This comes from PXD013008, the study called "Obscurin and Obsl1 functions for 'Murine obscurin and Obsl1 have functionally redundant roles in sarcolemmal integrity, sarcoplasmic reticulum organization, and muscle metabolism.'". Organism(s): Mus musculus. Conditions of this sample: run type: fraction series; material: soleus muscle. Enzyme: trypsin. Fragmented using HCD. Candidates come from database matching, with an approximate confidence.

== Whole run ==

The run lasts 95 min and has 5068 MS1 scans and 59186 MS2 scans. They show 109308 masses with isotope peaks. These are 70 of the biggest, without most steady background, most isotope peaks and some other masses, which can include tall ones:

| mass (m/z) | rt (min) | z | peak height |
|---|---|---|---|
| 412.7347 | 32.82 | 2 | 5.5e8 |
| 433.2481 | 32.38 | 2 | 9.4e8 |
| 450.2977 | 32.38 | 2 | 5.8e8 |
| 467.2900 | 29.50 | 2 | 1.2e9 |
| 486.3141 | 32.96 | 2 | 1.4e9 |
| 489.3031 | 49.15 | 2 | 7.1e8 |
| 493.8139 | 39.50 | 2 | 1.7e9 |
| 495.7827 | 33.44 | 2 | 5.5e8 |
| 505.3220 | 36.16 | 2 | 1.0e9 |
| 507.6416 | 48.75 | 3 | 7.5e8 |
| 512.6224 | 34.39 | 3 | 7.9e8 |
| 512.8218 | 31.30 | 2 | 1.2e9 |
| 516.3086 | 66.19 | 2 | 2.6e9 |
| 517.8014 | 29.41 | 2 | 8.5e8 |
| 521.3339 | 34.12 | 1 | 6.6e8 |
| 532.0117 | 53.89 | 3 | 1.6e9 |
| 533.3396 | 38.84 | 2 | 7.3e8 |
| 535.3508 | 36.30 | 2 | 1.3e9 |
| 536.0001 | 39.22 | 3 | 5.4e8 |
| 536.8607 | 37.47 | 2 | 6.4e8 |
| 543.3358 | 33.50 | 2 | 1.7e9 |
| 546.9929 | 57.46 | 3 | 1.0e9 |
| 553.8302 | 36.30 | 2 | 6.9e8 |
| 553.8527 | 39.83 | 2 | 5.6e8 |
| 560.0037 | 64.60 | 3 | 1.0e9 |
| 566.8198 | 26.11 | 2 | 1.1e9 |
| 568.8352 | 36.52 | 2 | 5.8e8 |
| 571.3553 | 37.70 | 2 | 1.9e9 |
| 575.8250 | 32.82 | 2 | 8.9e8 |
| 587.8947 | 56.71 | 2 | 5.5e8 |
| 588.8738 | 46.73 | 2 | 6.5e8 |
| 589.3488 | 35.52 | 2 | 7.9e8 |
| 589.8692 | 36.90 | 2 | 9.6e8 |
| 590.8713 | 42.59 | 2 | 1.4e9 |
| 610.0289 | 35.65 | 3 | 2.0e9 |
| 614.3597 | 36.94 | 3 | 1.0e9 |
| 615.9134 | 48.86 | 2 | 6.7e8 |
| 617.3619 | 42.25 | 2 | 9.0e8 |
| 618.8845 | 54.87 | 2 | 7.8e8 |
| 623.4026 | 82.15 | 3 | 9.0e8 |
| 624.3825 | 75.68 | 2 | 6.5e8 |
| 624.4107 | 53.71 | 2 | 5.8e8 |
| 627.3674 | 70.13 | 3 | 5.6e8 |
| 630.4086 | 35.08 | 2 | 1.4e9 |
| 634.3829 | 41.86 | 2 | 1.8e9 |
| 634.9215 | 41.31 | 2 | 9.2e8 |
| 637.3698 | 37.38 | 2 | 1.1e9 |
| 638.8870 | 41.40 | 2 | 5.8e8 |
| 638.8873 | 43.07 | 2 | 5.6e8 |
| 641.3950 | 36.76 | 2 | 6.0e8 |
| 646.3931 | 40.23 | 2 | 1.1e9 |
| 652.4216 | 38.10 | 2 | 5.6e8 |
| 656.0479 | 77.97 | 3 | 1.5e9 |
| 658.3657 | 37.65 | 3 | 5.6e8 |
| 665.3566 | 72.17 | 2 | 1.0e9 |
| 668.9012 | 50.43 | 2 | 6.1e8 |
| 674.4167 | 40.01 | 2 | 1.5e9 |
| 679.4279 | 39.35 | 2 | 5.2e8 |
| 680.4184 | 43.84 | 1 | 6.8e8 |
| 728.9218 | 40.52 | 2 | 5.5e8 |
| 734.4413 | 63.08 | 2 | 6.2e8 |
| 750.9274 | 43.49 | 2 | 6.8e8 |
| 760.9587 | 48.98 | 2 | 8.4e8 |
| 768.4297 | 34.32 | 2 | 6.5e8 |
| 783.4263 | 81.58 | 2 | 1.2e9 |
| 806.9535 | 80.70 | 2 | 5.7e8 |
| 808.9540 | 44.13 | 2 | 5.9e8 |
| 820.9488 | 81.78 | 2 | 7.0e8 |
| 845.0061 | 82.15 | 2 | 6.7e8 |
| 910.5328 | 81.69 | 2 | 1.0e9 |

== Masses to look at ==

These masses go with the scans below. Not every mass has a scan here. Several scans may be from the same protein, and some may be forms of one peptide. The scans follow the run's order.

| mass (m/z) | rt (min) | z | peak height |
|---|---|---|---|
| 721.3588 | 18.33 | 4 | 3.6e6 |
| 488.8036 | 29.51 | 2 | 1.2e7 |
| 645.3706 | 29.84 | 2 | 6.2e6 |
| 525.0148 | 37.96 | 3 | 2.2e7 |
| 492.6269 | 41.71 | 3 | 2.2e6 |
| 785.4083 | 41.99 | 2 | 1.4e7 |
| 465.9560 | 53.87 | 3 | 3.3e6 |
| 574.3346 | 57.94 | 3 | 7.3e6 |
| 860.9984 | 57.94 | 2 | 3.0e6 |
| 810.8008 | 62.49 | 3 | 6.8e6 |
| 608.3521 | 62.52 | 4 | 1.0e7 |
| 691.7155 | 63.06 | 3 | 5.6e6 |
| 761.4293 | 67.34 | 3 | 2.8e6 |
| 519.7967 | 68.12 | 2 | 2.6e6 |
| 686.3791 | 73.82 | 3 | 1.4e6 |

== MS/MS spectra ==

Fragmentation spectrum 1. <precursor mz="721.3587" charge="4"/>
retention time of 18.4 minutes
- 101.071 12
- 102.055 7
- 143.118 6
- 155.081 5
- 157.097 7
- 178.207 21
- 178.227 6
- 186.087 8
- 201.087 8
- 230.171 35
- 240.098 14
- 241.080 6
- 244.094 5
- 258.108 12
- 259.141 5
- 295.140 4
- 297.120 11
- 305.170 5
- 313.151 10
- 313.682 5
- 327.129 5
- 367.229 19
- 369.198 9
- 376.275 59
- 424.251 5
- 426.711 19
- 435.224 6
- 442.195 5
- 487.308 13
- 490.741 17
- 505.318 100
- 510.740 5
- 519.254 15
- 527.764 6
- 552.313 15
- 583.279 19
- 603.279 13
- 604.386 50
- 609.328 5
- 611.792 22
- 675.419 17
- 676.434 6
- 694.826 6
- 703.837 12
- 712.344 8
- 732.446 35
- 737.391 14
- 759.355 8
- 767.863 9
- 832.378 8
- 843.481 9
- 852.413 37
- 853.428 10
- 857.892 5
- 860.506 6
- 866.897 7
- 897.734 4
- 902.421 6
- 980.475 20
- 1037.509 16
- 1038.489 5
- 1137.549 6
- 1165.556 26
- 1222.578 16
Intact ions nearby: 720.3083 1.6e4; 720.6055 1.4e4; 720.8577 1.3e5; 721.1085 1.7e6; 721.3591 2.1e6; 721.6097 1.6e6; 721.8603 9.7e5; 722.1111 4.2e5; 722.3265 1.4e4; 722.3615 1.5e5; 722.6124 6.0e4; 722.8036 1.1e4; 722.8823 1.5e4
Candidate sequences: not identified

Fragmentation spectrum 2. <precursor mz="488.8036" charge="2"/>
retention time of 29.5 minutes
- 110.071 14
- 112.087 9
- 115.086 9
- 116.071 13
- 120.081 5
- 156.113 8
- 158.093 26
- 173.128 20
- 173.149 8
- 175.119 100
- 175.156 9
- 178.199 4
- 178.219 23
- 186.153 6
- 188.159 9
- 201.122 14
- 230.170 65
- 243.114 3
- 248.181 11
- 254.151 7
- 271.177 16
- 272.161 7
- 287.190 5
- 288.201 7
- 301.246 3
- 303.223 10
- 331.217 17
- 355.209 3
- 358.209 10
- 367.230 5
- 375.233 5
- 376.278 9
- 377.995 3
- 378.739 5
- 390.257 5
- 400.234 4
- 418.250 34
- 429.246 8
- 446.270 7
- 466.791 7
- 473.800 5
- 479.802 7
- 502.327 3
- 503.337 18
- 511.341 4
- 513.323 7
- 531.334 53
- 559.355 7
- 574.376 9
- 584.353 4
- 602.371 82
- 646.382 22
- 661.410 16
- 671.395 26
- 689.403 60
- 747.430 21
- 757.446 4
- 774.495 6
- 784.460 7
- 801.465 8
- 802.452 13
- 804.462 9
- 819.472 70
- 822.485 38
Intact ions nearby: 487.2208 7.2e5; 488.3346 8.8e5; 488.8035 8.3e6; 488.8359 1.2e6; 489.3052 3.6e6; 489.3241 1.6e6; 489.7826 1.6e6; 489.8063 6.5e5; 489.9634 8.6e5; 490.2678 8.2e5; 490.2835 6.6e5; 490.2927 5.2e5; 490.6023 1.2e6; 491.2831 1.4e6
Candidate sequences:
* [+229.1629]-TSLASLR (confidence 0.95)
What each peak is: 175.119 -> y1, 602.371 -> b4, 230.170 -> intact tag, 689.403 -> b5, 531.334 -> b3, 418.250 -> b2, 158.093 -> y1-NH3, 671.395 -> b5-H2O, 646.382 -> y6, 173.128 -> internal SL-CO, 503.337 -> a3, 331.217 -> b1, 271.177 -> y2-NH3, 661.410 -> a5, 201.122 -> internal SL, 358.209 -> y3-NH3, 303.223 -> a1, 112.087 -> Imm-R-NH3, 574.376 -> a4, 429.246 -> y4-NH3, 446.270 -> y4, 479.802 -> p-H2O²⁺, 254.151 -> internal SLA-H2O, 559.355 -> y5, 288.201 -> y2, 513.323 -> b3-H2O, 272.161 -> internal SLA, 390.257 -> a2, 375.233 -> y3, 584.353 -> b4-H2O, 400.234 -> b2-H2O

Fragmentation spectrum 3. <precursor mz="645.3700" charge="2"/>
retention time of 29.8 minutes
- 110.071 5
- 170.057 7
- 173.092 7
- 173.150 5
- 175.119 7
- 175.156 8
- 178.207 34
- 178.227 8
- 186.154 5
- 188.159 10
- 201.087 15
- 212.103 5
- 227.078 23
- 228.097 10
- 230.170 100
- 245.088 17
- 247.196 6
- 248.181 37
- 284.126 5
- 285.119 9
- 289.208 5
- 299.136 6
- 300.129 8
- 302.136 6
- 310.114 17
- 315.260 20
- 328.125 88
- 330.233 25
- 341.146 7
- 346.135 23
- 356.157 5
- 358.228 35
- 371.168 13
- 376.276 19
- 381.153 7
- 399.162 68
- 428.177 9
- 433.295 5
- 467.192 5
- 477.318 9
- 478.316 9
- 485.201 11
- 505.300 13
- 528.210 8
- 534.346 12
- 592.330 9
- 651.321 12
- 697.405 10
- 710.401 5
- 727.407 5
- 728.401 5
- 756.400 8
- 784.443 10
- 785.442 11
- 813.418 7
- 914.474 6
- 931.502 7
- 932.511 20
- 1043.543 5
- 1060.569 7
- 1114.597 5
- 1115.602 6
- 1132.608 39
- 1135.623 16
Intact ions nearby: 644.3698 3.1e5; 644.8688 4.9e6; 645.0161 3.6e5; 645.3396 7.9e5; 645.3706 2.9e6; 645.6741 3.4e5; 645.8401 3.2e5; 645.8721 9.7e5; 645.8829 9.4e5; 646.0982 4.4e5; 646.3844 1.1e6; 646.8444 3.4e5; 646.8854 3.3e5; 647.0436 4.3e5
Candidate sequences: not identified

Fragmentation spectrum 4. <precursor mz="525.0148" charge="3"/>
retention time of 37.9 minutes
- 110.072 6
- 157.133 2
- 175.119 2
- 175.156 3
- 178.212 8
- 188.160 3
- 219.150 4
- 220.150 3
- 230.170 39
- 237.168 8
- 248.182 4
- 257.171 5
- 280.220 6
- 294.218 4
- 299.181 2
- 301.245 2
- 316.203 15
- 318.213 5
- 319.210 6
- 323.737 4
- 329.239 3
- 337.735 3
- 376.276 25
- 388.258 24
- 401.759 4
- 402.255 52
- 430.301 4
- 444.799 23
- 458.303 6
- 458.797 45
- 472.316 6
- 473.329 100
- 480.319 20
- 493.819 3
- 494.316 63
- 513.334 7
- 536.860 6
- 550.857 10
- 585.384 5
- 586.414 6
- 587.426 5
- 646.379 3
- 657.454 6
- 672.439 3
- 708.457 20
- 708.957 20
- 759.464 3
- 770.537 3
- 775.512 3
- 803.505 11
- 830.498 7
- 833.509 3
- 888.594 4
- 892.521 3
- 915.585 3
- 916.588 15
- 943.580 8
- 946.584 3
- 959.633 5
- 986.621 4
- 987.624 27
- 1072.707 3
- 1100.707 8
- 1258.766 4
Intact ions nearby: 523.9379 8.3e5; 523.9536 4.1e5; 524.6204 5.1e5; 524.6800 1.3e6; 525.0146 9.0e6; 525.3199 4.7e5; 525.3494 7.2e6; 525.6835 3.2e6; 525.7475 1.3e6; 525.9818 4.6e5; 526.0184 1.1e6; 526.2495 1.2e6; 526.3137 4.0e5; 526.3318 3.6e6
Candidate sequences:
* [+229.1629]-K[+229.1629]SELAIPK[+229.1629] (confidence 0.99)
What each peak is: 473.329 -> y2, 494.316 -> b5²⁺, 402.255 -> b3²⁺, 458.797 -> b4²⁺, 230.170 -> intact tag, 987.624 -> b5, 376.276 -> y1, 916.588 -> b4, 803.505 -> b3, 550.857 -> b6²⁺, 237.168 -> y2²⁺, 1100.707 -> b6, 586.414 -> y3, 657.454 -> y4, 959.633 -> a5, 587.426 -> b1, 888.594 -> a4, 294.218 -> b1²⁺, 770.537 -> y5, 775.512 -> a3, 1072.707 -> a6, 337.735 -> b2²⁺

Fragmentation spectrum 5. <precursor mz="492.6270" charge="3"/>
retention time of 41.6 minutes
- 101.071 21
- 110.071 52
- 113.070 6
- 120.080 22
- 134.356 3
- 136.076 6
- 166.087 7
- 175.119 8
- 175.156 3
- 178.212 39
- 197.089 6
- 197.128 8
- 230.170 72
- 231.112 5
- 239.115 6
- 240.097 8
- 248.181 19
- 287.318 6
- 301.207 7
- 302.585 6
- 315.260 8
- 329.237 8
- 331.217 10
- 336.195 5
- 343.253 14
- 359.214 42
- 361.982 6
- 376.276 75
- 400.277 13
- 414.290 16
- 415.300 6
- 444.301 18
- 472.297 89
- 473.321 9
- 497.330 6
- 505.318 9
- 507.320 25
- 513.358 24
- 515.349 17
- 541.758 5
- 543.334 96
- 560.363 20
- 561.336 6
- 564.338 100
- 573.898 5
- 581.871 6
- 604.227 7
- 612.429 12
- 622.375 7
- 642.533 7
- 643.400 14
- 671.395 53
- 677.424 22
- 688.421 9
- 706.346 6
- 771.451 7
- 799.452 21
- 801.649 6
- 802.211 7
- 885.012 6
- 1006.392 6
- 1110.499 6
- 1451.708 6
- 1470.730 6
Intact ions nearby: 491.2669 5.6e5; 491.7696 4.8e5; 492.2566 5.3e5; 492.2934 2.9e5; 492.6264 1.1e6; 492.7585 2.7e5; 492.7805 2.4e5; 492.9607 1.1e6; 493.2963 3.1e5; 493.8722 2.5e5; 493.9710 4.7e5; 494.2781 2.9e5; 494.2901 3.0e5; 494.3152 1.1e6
Candidate sequences:
* [+229.1629]-EIAQQLGMK[+229.1629] (confidence 0.99)
What each peak is: 564.338 -> y3, 543.334 -> b3, 472.297 -> b2, 376.276 -> y1, 230.170 -> intact tag, 671.395 -> b4, 359.214 -> b1, 507.320 -> y2, 677.424 -> y4, 101.071 -> Imm-Q, 799.452 -> b5, 444.301 -> a2, 643.400 -> a4, 331.217 -> a1

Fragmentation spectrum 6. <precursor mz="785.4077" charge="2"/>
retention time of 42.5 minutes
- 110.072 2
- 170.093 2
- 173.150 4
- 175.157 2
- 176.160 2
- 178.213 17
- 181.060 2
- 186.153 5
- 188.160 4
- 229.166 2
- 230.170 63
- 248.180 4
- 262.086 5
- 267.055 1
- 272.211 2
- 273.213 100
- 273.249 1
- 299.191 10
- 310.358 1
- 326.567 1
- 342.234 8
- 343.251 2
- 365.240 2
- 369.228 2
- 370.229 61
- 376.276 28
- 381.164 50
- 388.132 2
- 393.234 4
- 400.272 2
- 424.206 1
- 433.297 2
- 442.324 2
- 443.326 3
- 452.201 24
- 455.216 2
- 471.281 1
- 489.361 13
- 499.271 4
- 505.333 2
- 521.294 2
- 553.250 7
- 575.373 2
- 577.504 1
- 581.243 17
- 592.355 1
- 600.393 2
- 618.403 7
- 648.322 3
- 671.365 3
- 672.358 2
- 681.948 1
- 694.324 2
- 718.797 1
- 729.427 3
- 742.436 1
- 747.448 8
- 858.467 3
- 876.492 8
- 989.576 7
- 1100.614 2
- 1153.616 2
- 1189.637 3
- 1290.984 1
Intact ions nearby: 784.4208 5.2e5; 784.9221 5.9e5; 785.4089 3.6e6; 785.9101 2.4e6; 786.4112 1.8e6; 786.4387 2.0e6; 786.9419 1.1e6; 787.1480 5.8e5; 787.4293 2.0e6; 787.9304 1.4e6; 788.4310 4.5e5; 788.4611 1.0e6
Candidate sequences:
* [+229.1629]-C[+47.9847]AELEEELK[+229.1629] (confidence 0.90)
What each peak is: 230.170 -> intact tag, 381.164 -> b1, 376.276 -> y1, 452.201 -> b2, 581.243 -> b3, 489.361 -> y2, 876.492 -> y5, 747.448 -> y4, 553.250 -> a3, 618.403 -> y3, 989.576 -> y6, 1189.637 -> y8, 858.467 -> y5-H2O, 729.427 -> y4-H2O, 694.324 -> b4, 600.393 -> y3-H2O, 1100.614 -> y7-H2O, 388.132 -> internal EEE, 424.206 -> a2

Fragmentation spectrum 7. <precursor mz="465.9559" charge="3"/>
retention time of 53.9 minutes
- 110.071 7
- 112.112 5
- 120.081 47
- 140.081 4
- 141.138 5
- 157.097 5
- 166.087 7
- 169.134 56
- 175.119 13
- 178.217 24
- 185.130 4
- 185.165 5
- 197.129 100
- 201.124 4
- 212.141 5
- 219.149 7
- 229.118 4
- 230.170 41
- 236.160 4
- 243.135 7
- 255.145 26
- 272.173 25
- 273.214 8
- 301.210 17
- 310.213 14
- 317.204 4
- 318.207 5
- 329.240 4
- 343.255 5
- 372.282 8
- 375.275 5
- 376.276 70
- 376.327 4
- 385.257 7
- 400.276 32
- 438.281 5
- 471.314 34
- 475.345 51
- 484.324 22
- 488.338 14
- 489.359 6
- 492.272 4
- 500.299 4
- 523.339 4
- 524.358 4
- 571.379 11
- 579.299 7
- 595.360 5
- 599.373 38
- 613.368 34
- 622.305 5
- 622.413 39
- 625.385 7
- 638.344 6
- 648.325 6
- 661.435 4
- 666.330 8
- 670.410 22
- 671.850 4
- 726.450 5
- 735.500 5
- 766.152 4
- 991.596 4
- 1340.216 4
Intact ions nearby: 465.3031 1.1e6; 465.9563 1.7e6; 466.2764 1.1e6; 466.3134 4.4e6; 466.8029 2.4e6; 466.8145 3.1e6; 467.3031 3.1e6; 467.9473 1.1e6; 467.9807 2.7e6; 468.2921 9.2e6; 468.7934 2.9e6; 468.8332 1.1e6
Candidate sequences:
* [+229.1629]-AVAQALEVIPR (confidence 0.99)
What each peak is: 230.170 -> intact tag, 599.373 -> b4, 471.314 -> b3, 613.368 -> y5, 400.276 -> b2, 255.145 -> y2-NH3, 272.173 -> y2, 670.410 -> b5, 484.324 -> y4, 301.210 -> b1, 310.213 -> internal VIP, 175.119 -> y1, 571.379 -> a4, 273.214 -> a1, 372.282 -> a2, 385.257 -> y3, 726.450 -> y6, 595.360 -> y5-H2O

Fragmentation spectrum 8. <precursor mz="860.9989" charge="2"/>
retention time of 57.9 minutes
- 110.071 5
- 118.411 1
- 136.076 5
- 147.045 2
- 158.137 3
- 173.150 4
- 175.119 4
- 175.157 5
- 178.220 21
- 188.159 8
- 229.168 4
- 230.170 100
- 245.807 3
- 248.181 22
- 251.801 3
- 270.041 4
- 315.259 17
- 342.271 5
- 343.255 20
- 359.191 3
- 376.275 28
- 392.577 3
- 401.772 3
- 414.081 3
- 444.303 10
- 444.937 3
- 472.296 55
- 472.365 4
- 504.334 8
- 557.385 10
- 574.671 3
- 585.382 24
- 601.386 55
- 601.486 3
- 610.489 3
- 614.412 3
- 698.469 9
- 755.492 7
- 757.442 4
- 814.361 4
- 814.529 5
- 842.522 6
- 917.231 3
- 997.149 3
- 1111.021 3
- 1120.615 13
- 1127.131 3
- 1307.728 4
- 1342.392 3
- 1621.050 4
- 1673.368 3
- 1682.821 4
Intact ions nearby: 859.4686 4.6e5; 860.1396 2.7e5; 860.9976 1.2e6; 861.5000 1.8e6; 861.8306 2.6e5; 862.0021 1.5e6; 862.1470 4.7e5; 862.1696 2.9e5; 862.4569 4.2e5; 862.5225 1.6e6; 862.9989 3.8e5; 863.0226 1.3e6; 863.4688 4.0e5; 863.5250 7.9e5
Candidate sequences:
* [+229.1629]-IELLGSYDPQK[+229.1629] (confidence 0.99)
What each peak is: 230.170 -> intact tag, 472.296 -> b2, 601.386 -> y3, 376.275 -> y1, 585.382 -> b3, 343.255 -> b1, 315.259 -> a1, 1120.615 -> b8, 444.303 -> a2, 557.385 -> a3, 698.469 -> b4, 504.334 -> y2, 755.492 -> b5, 842.522 -> b6, 136.076 -> Imm-Y, 814.529 -> a6

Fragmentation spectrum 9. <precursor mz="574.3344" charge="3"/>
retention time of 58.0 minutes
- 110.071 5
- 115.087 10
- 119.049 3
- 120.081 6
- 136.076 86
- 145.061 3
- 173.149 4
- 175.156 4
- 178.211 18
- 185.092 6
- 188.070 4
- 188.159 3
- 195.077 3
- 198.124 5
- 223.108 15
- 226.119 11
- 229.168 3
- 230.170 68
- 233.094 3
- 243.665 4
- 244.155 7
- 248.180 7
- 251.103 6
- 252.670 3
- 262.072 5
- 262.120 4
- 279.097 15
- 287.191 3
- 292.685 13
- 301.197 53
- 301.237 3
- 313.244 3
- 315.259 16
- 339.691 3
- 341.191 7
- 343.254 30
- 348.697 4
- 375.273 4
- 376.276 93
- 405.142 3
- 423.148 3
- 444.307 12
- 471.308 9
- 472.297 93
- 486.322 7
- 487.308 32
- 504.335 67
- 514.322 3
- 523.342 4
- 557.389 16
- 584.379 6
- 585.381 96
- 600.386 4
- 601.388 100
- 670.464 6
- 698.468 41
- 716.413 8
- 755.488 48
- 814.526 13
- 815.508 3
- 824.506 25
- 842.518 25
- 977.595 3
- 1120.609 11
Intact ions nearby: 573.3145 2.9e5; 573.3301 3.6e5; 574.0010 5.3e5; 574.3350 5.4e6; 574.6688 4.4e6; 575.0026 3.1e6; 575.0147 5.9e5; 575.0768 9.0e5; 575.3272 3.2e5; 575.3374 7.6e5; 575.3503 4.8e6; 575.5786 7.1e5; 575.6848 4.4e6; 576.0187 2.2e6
Same neutral mass as scan 8, in a different charge state and at about the same time. Shared peaks include scan 8's b3, b4, b5, b6, b8, y1, y2 and y3.
Candidate sequences:
* [+229.1629]-IELLGSYDPQK[+229.1629] (confidence 0.99)
What each peak is: 601.388 -> y3, 585.381 -> b3, 376.276 -> y1, 472.297 -> b2, 136.076 -> Imm-Y, 230.170 -> intact tag, 504.335 -> y2, 301.197 -> y3²⁺, 755.488 -> b5, 698.468 -> b4, 487.308 -> y2-NH3, 343.254 -> b1, 842.518 -> b6, 824.506 -> b6-H2O, 557.389 -> a3, 315.259 -> a1, 223.108 -> internal SY-CO, 279.097 -> internal YD, 292.685 -> y3-NH3²⁺, 814.526 -> a6, 444.307 -> a2, 1120.609 -> b8, 226.119 -> internal PQ, 716.413 -> y4, 244.155 -> y2-NH3²⁺, 486.322 -> y2-H2O, 251.103 -> internal SY, 198.124 -> internal PQ-CO, 145.061 -> internal GS, 423.148 -> internal GSYD, 252.670 -> y2²⁺, 233.094 -> internal SY-H2O

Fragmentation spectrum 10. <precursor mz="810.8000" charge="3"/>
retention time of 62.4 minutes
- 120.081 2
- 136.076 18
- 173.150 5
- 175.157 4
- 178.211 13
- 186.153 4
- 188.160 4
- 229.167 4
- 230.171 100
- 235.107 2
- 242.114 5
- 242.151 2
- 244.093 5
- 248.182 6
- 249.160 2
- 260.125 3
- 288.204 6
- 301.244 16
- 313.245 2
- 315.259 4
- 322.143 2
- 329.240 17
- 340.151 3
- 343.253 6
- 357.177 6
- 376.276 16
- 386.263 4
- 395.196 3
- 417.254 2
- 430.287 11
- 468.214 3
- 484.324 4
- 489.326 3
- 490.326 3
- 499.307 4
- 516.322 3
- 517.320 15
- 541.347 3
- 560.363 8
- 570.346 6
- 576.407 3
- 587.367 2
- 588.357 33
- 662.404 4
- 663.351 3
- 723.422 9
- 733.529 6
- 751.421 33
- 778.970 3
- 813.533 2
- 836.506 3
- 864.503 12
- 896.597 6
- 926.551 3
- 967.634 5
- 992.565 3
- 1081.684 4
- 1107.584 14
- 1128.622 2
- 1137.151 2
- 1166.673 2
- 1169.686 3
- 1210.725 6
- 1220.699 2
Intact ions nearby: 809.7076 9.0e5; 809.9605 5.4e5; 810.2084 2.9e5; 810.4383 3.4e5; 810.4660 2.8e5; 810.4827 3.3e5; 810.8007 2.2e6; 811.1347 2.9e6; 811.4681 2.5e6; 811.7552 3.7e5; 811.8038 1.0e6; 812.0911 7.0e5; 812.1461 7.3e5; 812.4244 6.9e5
Candidate sequences:
* [+229.1629]-VTSAYLQDIENAYK[+229.1629]K[+229.1629] (confidence 0.99)
What each peak is: 230.171 -> intact tag, 588.357 -> b4, 751.421 -> b5, 136.076 -> Imm-Y, 329.240 -> b1, 301.244 -> a1, 376.276 -> y1, 517.320 -> b3, 1107.584 -> b8, 864.503 -> b6, 430.287 -> b2, 723.422 -> a5, 560.363 -> a4, 896.597 -> y3, 733.529 -> y2, 570.346 -> b4-H2O, 357.177 -> internal LQD, 1210.725 -> y6, 967.634 -> y4, 242.114 -> internal TSA-H2O, 244.093 -> internal QD, 662.404 -> y7²⁺, 499.307 -> b3-H2O, 1081.684 -> y5, 484.324 -> y4²⁺, 836.506 -> a6, 992.565 -> b7, 489.326 -> a3, 541.347 -> y5²⁺, 260.125 -> internal TSA, 242.151 -> internal LQ, 322.143 -> internal SAY, 235.107 -> internal AY

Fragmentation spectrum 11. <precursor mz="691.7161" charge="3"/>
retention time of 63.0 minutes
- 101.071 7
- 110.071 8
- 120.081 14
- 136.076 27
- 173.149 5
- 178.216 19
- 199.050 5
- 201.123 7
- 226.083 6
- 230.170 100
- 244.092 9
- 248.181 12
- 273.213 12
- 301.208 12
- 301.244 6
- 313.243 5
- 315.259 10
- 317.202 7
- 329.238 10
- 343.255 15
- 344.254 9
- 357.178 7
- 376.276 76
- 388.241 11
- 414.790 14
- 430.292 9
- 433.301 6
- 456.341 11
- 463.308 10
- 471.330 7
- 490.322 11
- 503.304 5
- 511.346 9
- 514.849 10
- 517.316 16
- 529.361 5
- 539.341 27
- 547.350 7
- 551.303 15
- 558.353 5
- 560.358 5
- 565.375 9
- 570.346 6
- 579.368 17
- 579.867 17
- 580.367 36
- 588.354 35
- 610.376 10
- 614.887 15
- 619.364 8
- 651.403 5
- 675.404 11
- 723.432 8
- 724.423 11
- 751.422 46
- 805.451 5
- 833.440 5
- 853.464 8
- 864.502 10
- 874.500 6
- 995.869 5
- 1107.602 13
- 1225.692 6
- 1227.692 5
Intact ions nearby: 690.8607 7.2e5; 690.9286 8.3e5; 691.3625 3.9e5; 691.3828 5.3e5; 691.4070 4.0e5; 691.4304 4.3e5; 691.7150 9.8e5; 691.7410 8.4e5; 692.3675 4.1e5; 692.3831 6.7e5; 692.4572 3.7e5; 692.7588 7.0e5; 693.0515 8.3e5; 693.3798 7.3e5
Relative to scan 10, this peptide measures about 357.25 Da lighter. Recurring here: scan 10's b1, b2, b3, b4, b5, b6, b8 and y1. Shifted by that mass: that scan's y3 to 539.341 (y2 here), y4 to 610.376 (y3 here), y5 to 724.423 (y4 here), y6 to 853.464 (y5 here).
Candidate sequences:
* [+229.1629]-VTSAYLQDIENAYK[+229.1629] (confidence 0.99)
What each peak is: 230.170 -> intact tag, 376.276 -> y1, 751.422 -> b5, 588.354 -> b4, 136.076 -> Imm-Y, 539.341 -> y2, 517.316 -> b3, 1107.602 -> b8, 724.423 -> y4, 864.502 -> b6, 610.376 -> y3, 329.238 -> b1, 430.292 -> b2, 853.464 -> y5, 357.178 -> internal LQD, 101.071 -> Imm-Q, 301.244 -> a1, 570.346 -> b4-H2O, 560.358 -> a4

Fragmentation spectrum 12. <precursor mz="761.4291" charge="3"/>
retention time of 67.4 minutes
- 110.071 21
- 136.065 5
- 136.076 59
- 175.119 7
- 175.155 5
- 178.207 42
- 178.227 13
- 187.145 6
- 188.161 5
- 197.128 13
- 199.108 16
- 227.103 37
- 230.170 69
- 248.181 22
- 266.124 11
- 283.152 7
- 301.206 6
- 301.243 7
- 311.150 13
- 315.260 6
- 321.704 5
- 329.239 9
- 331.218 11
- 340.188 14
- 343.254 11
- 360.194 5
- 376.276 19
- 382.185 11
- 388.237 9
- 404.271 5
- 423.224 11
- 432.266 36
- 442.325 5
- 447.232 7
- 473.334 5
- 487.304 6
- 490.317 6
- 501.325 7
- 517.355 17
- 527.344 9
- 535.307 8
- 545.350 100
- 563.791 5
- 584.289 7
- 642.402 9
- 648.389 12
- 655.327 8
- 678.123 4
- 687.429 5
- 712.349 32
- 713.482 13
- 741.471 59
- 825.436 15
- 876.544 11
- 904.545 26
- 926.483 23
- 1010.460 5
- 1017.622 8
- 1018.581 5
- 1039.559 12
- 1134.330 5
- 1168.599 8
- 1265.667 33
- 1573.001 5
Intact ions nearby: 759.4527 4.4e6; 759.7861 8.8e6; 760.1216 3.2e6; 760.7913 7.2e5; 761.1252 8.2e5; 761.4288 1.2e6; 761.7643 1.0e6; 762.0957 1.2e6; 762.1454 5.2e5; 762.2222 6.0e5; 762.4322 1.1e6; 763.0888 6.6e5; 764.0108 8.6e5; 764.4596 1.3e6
Candidate sequences:
* [+229.1629]-TTIPVYLPEITIGAHQGSR (confidence 0.99)
What each peak is: 545.350 -> b3, 230.170 -> intact tag, 136.076 -> Imm-Y, 741.471 -> b5, 227.103 -> internal PE, 432.266 -> b2, 1265.667 -> y12, 712.349 -> y7, 904.545 -> b6, 926.483 -> y9, 110.071 -> Imm-H, 517.355 -> a3, 199.108 -> internal PE-CO, 825.436 -> y8, 340.188 -> internal LPE, 197.128 -> internal PV, 1039.559 -> y10, 331.218 -> b1, 876.544 -> a6, 266.124 -> internal HQ, 527.344 -> b3-H2O, 642.402 -> b4, 1168.599 -> y11, 1017.622 -> b7, 655.327 -> y6, 175.119 -> y1, 584.289 -> y5, 447.232 -> y4, 404.271 -> a2, 360.194 -> internal PVY

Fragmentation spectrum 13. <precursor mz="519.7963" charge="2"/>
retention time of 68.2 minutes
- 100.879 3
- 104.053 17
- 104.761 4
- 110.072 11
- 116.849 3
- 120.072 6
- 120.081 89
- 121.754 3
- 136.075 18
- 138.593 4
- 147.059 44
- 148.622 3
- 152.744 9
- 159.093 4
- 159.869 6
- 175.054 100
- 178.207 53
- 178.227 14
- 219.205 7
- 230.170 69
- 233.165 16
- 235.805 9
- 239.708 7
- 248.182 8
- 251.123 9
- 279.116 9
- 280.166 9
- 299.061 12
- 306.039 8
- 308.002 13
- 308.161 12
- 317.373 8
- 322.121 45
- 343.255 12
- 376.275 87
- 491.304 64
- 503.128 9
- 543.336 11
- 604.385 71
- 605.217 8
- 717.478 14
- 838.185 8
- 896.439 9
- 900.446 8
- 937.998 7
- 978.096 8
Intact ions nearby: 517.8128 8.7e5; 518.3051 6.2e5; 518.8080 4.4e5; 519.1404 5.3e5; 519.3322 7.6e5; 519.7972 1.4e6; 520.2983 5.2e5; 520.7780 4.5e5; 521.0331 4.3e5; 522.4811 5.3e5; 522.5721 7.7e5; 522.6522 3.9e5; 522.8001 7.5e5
Candidate sequences: no reliable match

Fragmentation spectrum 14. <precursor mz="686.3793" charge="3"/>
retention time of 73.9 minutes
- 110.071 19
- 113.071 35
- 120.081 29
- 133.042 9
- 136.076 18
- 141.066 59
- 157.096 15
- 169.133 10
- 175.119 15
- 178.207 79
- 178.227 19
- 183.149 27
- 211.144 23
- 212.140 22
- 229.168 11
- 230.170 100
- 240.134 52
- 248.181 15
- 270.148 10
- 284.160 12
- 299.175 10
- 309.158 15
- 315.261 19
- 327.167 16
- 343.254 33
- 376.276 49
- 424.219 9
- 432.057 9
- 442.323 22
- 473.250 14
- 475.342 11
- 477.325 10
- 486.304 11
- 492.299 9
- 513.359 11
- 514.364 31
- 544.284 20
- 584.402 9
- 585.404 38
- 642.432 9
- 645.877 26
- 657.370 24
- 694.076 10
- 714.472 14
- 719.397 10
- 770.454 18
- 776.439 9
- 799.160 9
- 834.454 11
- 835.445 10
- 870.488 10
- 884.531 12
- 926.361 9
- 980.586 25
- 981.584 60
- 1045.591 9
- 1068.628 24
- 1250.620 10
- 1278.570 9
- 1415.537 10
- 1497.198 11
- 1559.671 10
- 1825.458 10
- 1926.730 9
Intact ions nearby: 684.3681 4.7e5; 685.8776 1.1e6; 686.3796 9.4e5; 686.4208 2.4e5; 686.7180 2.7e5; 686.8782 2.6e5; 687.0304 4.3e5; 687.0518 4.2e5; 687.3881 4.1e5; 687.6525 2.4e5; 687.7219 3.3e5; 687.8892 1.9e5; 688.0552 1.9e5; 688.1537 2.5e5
Candidate sequences: unassigned

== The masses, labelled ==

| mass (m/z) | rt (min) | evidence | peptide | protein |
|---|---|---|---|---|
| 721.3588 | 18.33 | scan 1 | unassigned | - |
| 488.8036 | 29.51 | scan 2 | [+229.1629]-TSLASLR | Jph1 (or a close relative) |
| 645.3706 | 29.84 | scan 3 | unassigned | - |
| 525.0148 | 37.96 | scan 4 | [+229.1629]-K[+229.1629]SELAIPK[+229.1629] | Jph1 |
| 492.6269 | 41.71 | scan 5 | [+229.1629]-EIAQQLGMK[+229.1629] | Ndufa10 |
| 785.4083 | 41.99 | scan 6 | [+229.1629]-C[+47.9847]AELEEELK[+229.1629] | Tpm1 |
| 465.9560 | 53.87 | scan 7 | [+229.1629]-AVAQALEVIPR | Cct3 |
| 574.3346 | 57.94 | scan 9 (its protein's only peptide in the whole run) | [+229.1629]-IELLGSYDPQK[+229.1629] | Acp1 (rests on one peptide) |
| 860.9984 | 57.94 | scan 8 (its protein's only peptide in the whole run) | [+229.1629]-IELLGSYDPQK[+229.1629] | Acp1 (rests on one peptide) |
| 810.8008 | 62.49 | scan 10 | [+229.1629]-VTSAYLQDIENAYK[+229.1629]K[+229.1629] | Ndufa10 |
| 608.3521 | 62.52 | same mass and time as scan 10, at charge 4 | [+229.1629]-VTSAYLQDIENAYK[+229.1629]K[+229.1629] | Ndufa10 |
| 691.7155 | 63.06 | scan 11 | [+229.1629]-VTSAYLQDIENAYK[+229.1629] | Ndufa10 |
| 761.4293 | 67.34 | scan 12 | [+229.1629]-TTIPVYLPEITIGAHQGSR | Ndufa10 |
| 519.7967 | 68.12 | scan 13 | unassigned | - |
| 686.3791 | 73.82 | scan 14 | unassigned | - |

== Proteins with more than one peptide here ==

- Scans 2 and 4: 2 peptides of Junctophilin-1 (Jph1, Q9ET80). These scans cover residues 161-167 and 610-617 of its 660 residues. 1 of the peptides could also come from a close relative.
- Scans 5, 10, 11 and 12: 4 peptides of NADH dehydrogenase [ubiquinone] 1 alpha subcomplex subunit 10, mitochondrial (Ndufa10, Q99LC3). These scans cover residues 76-84, 229-243 and 308-326 of its 355 residues.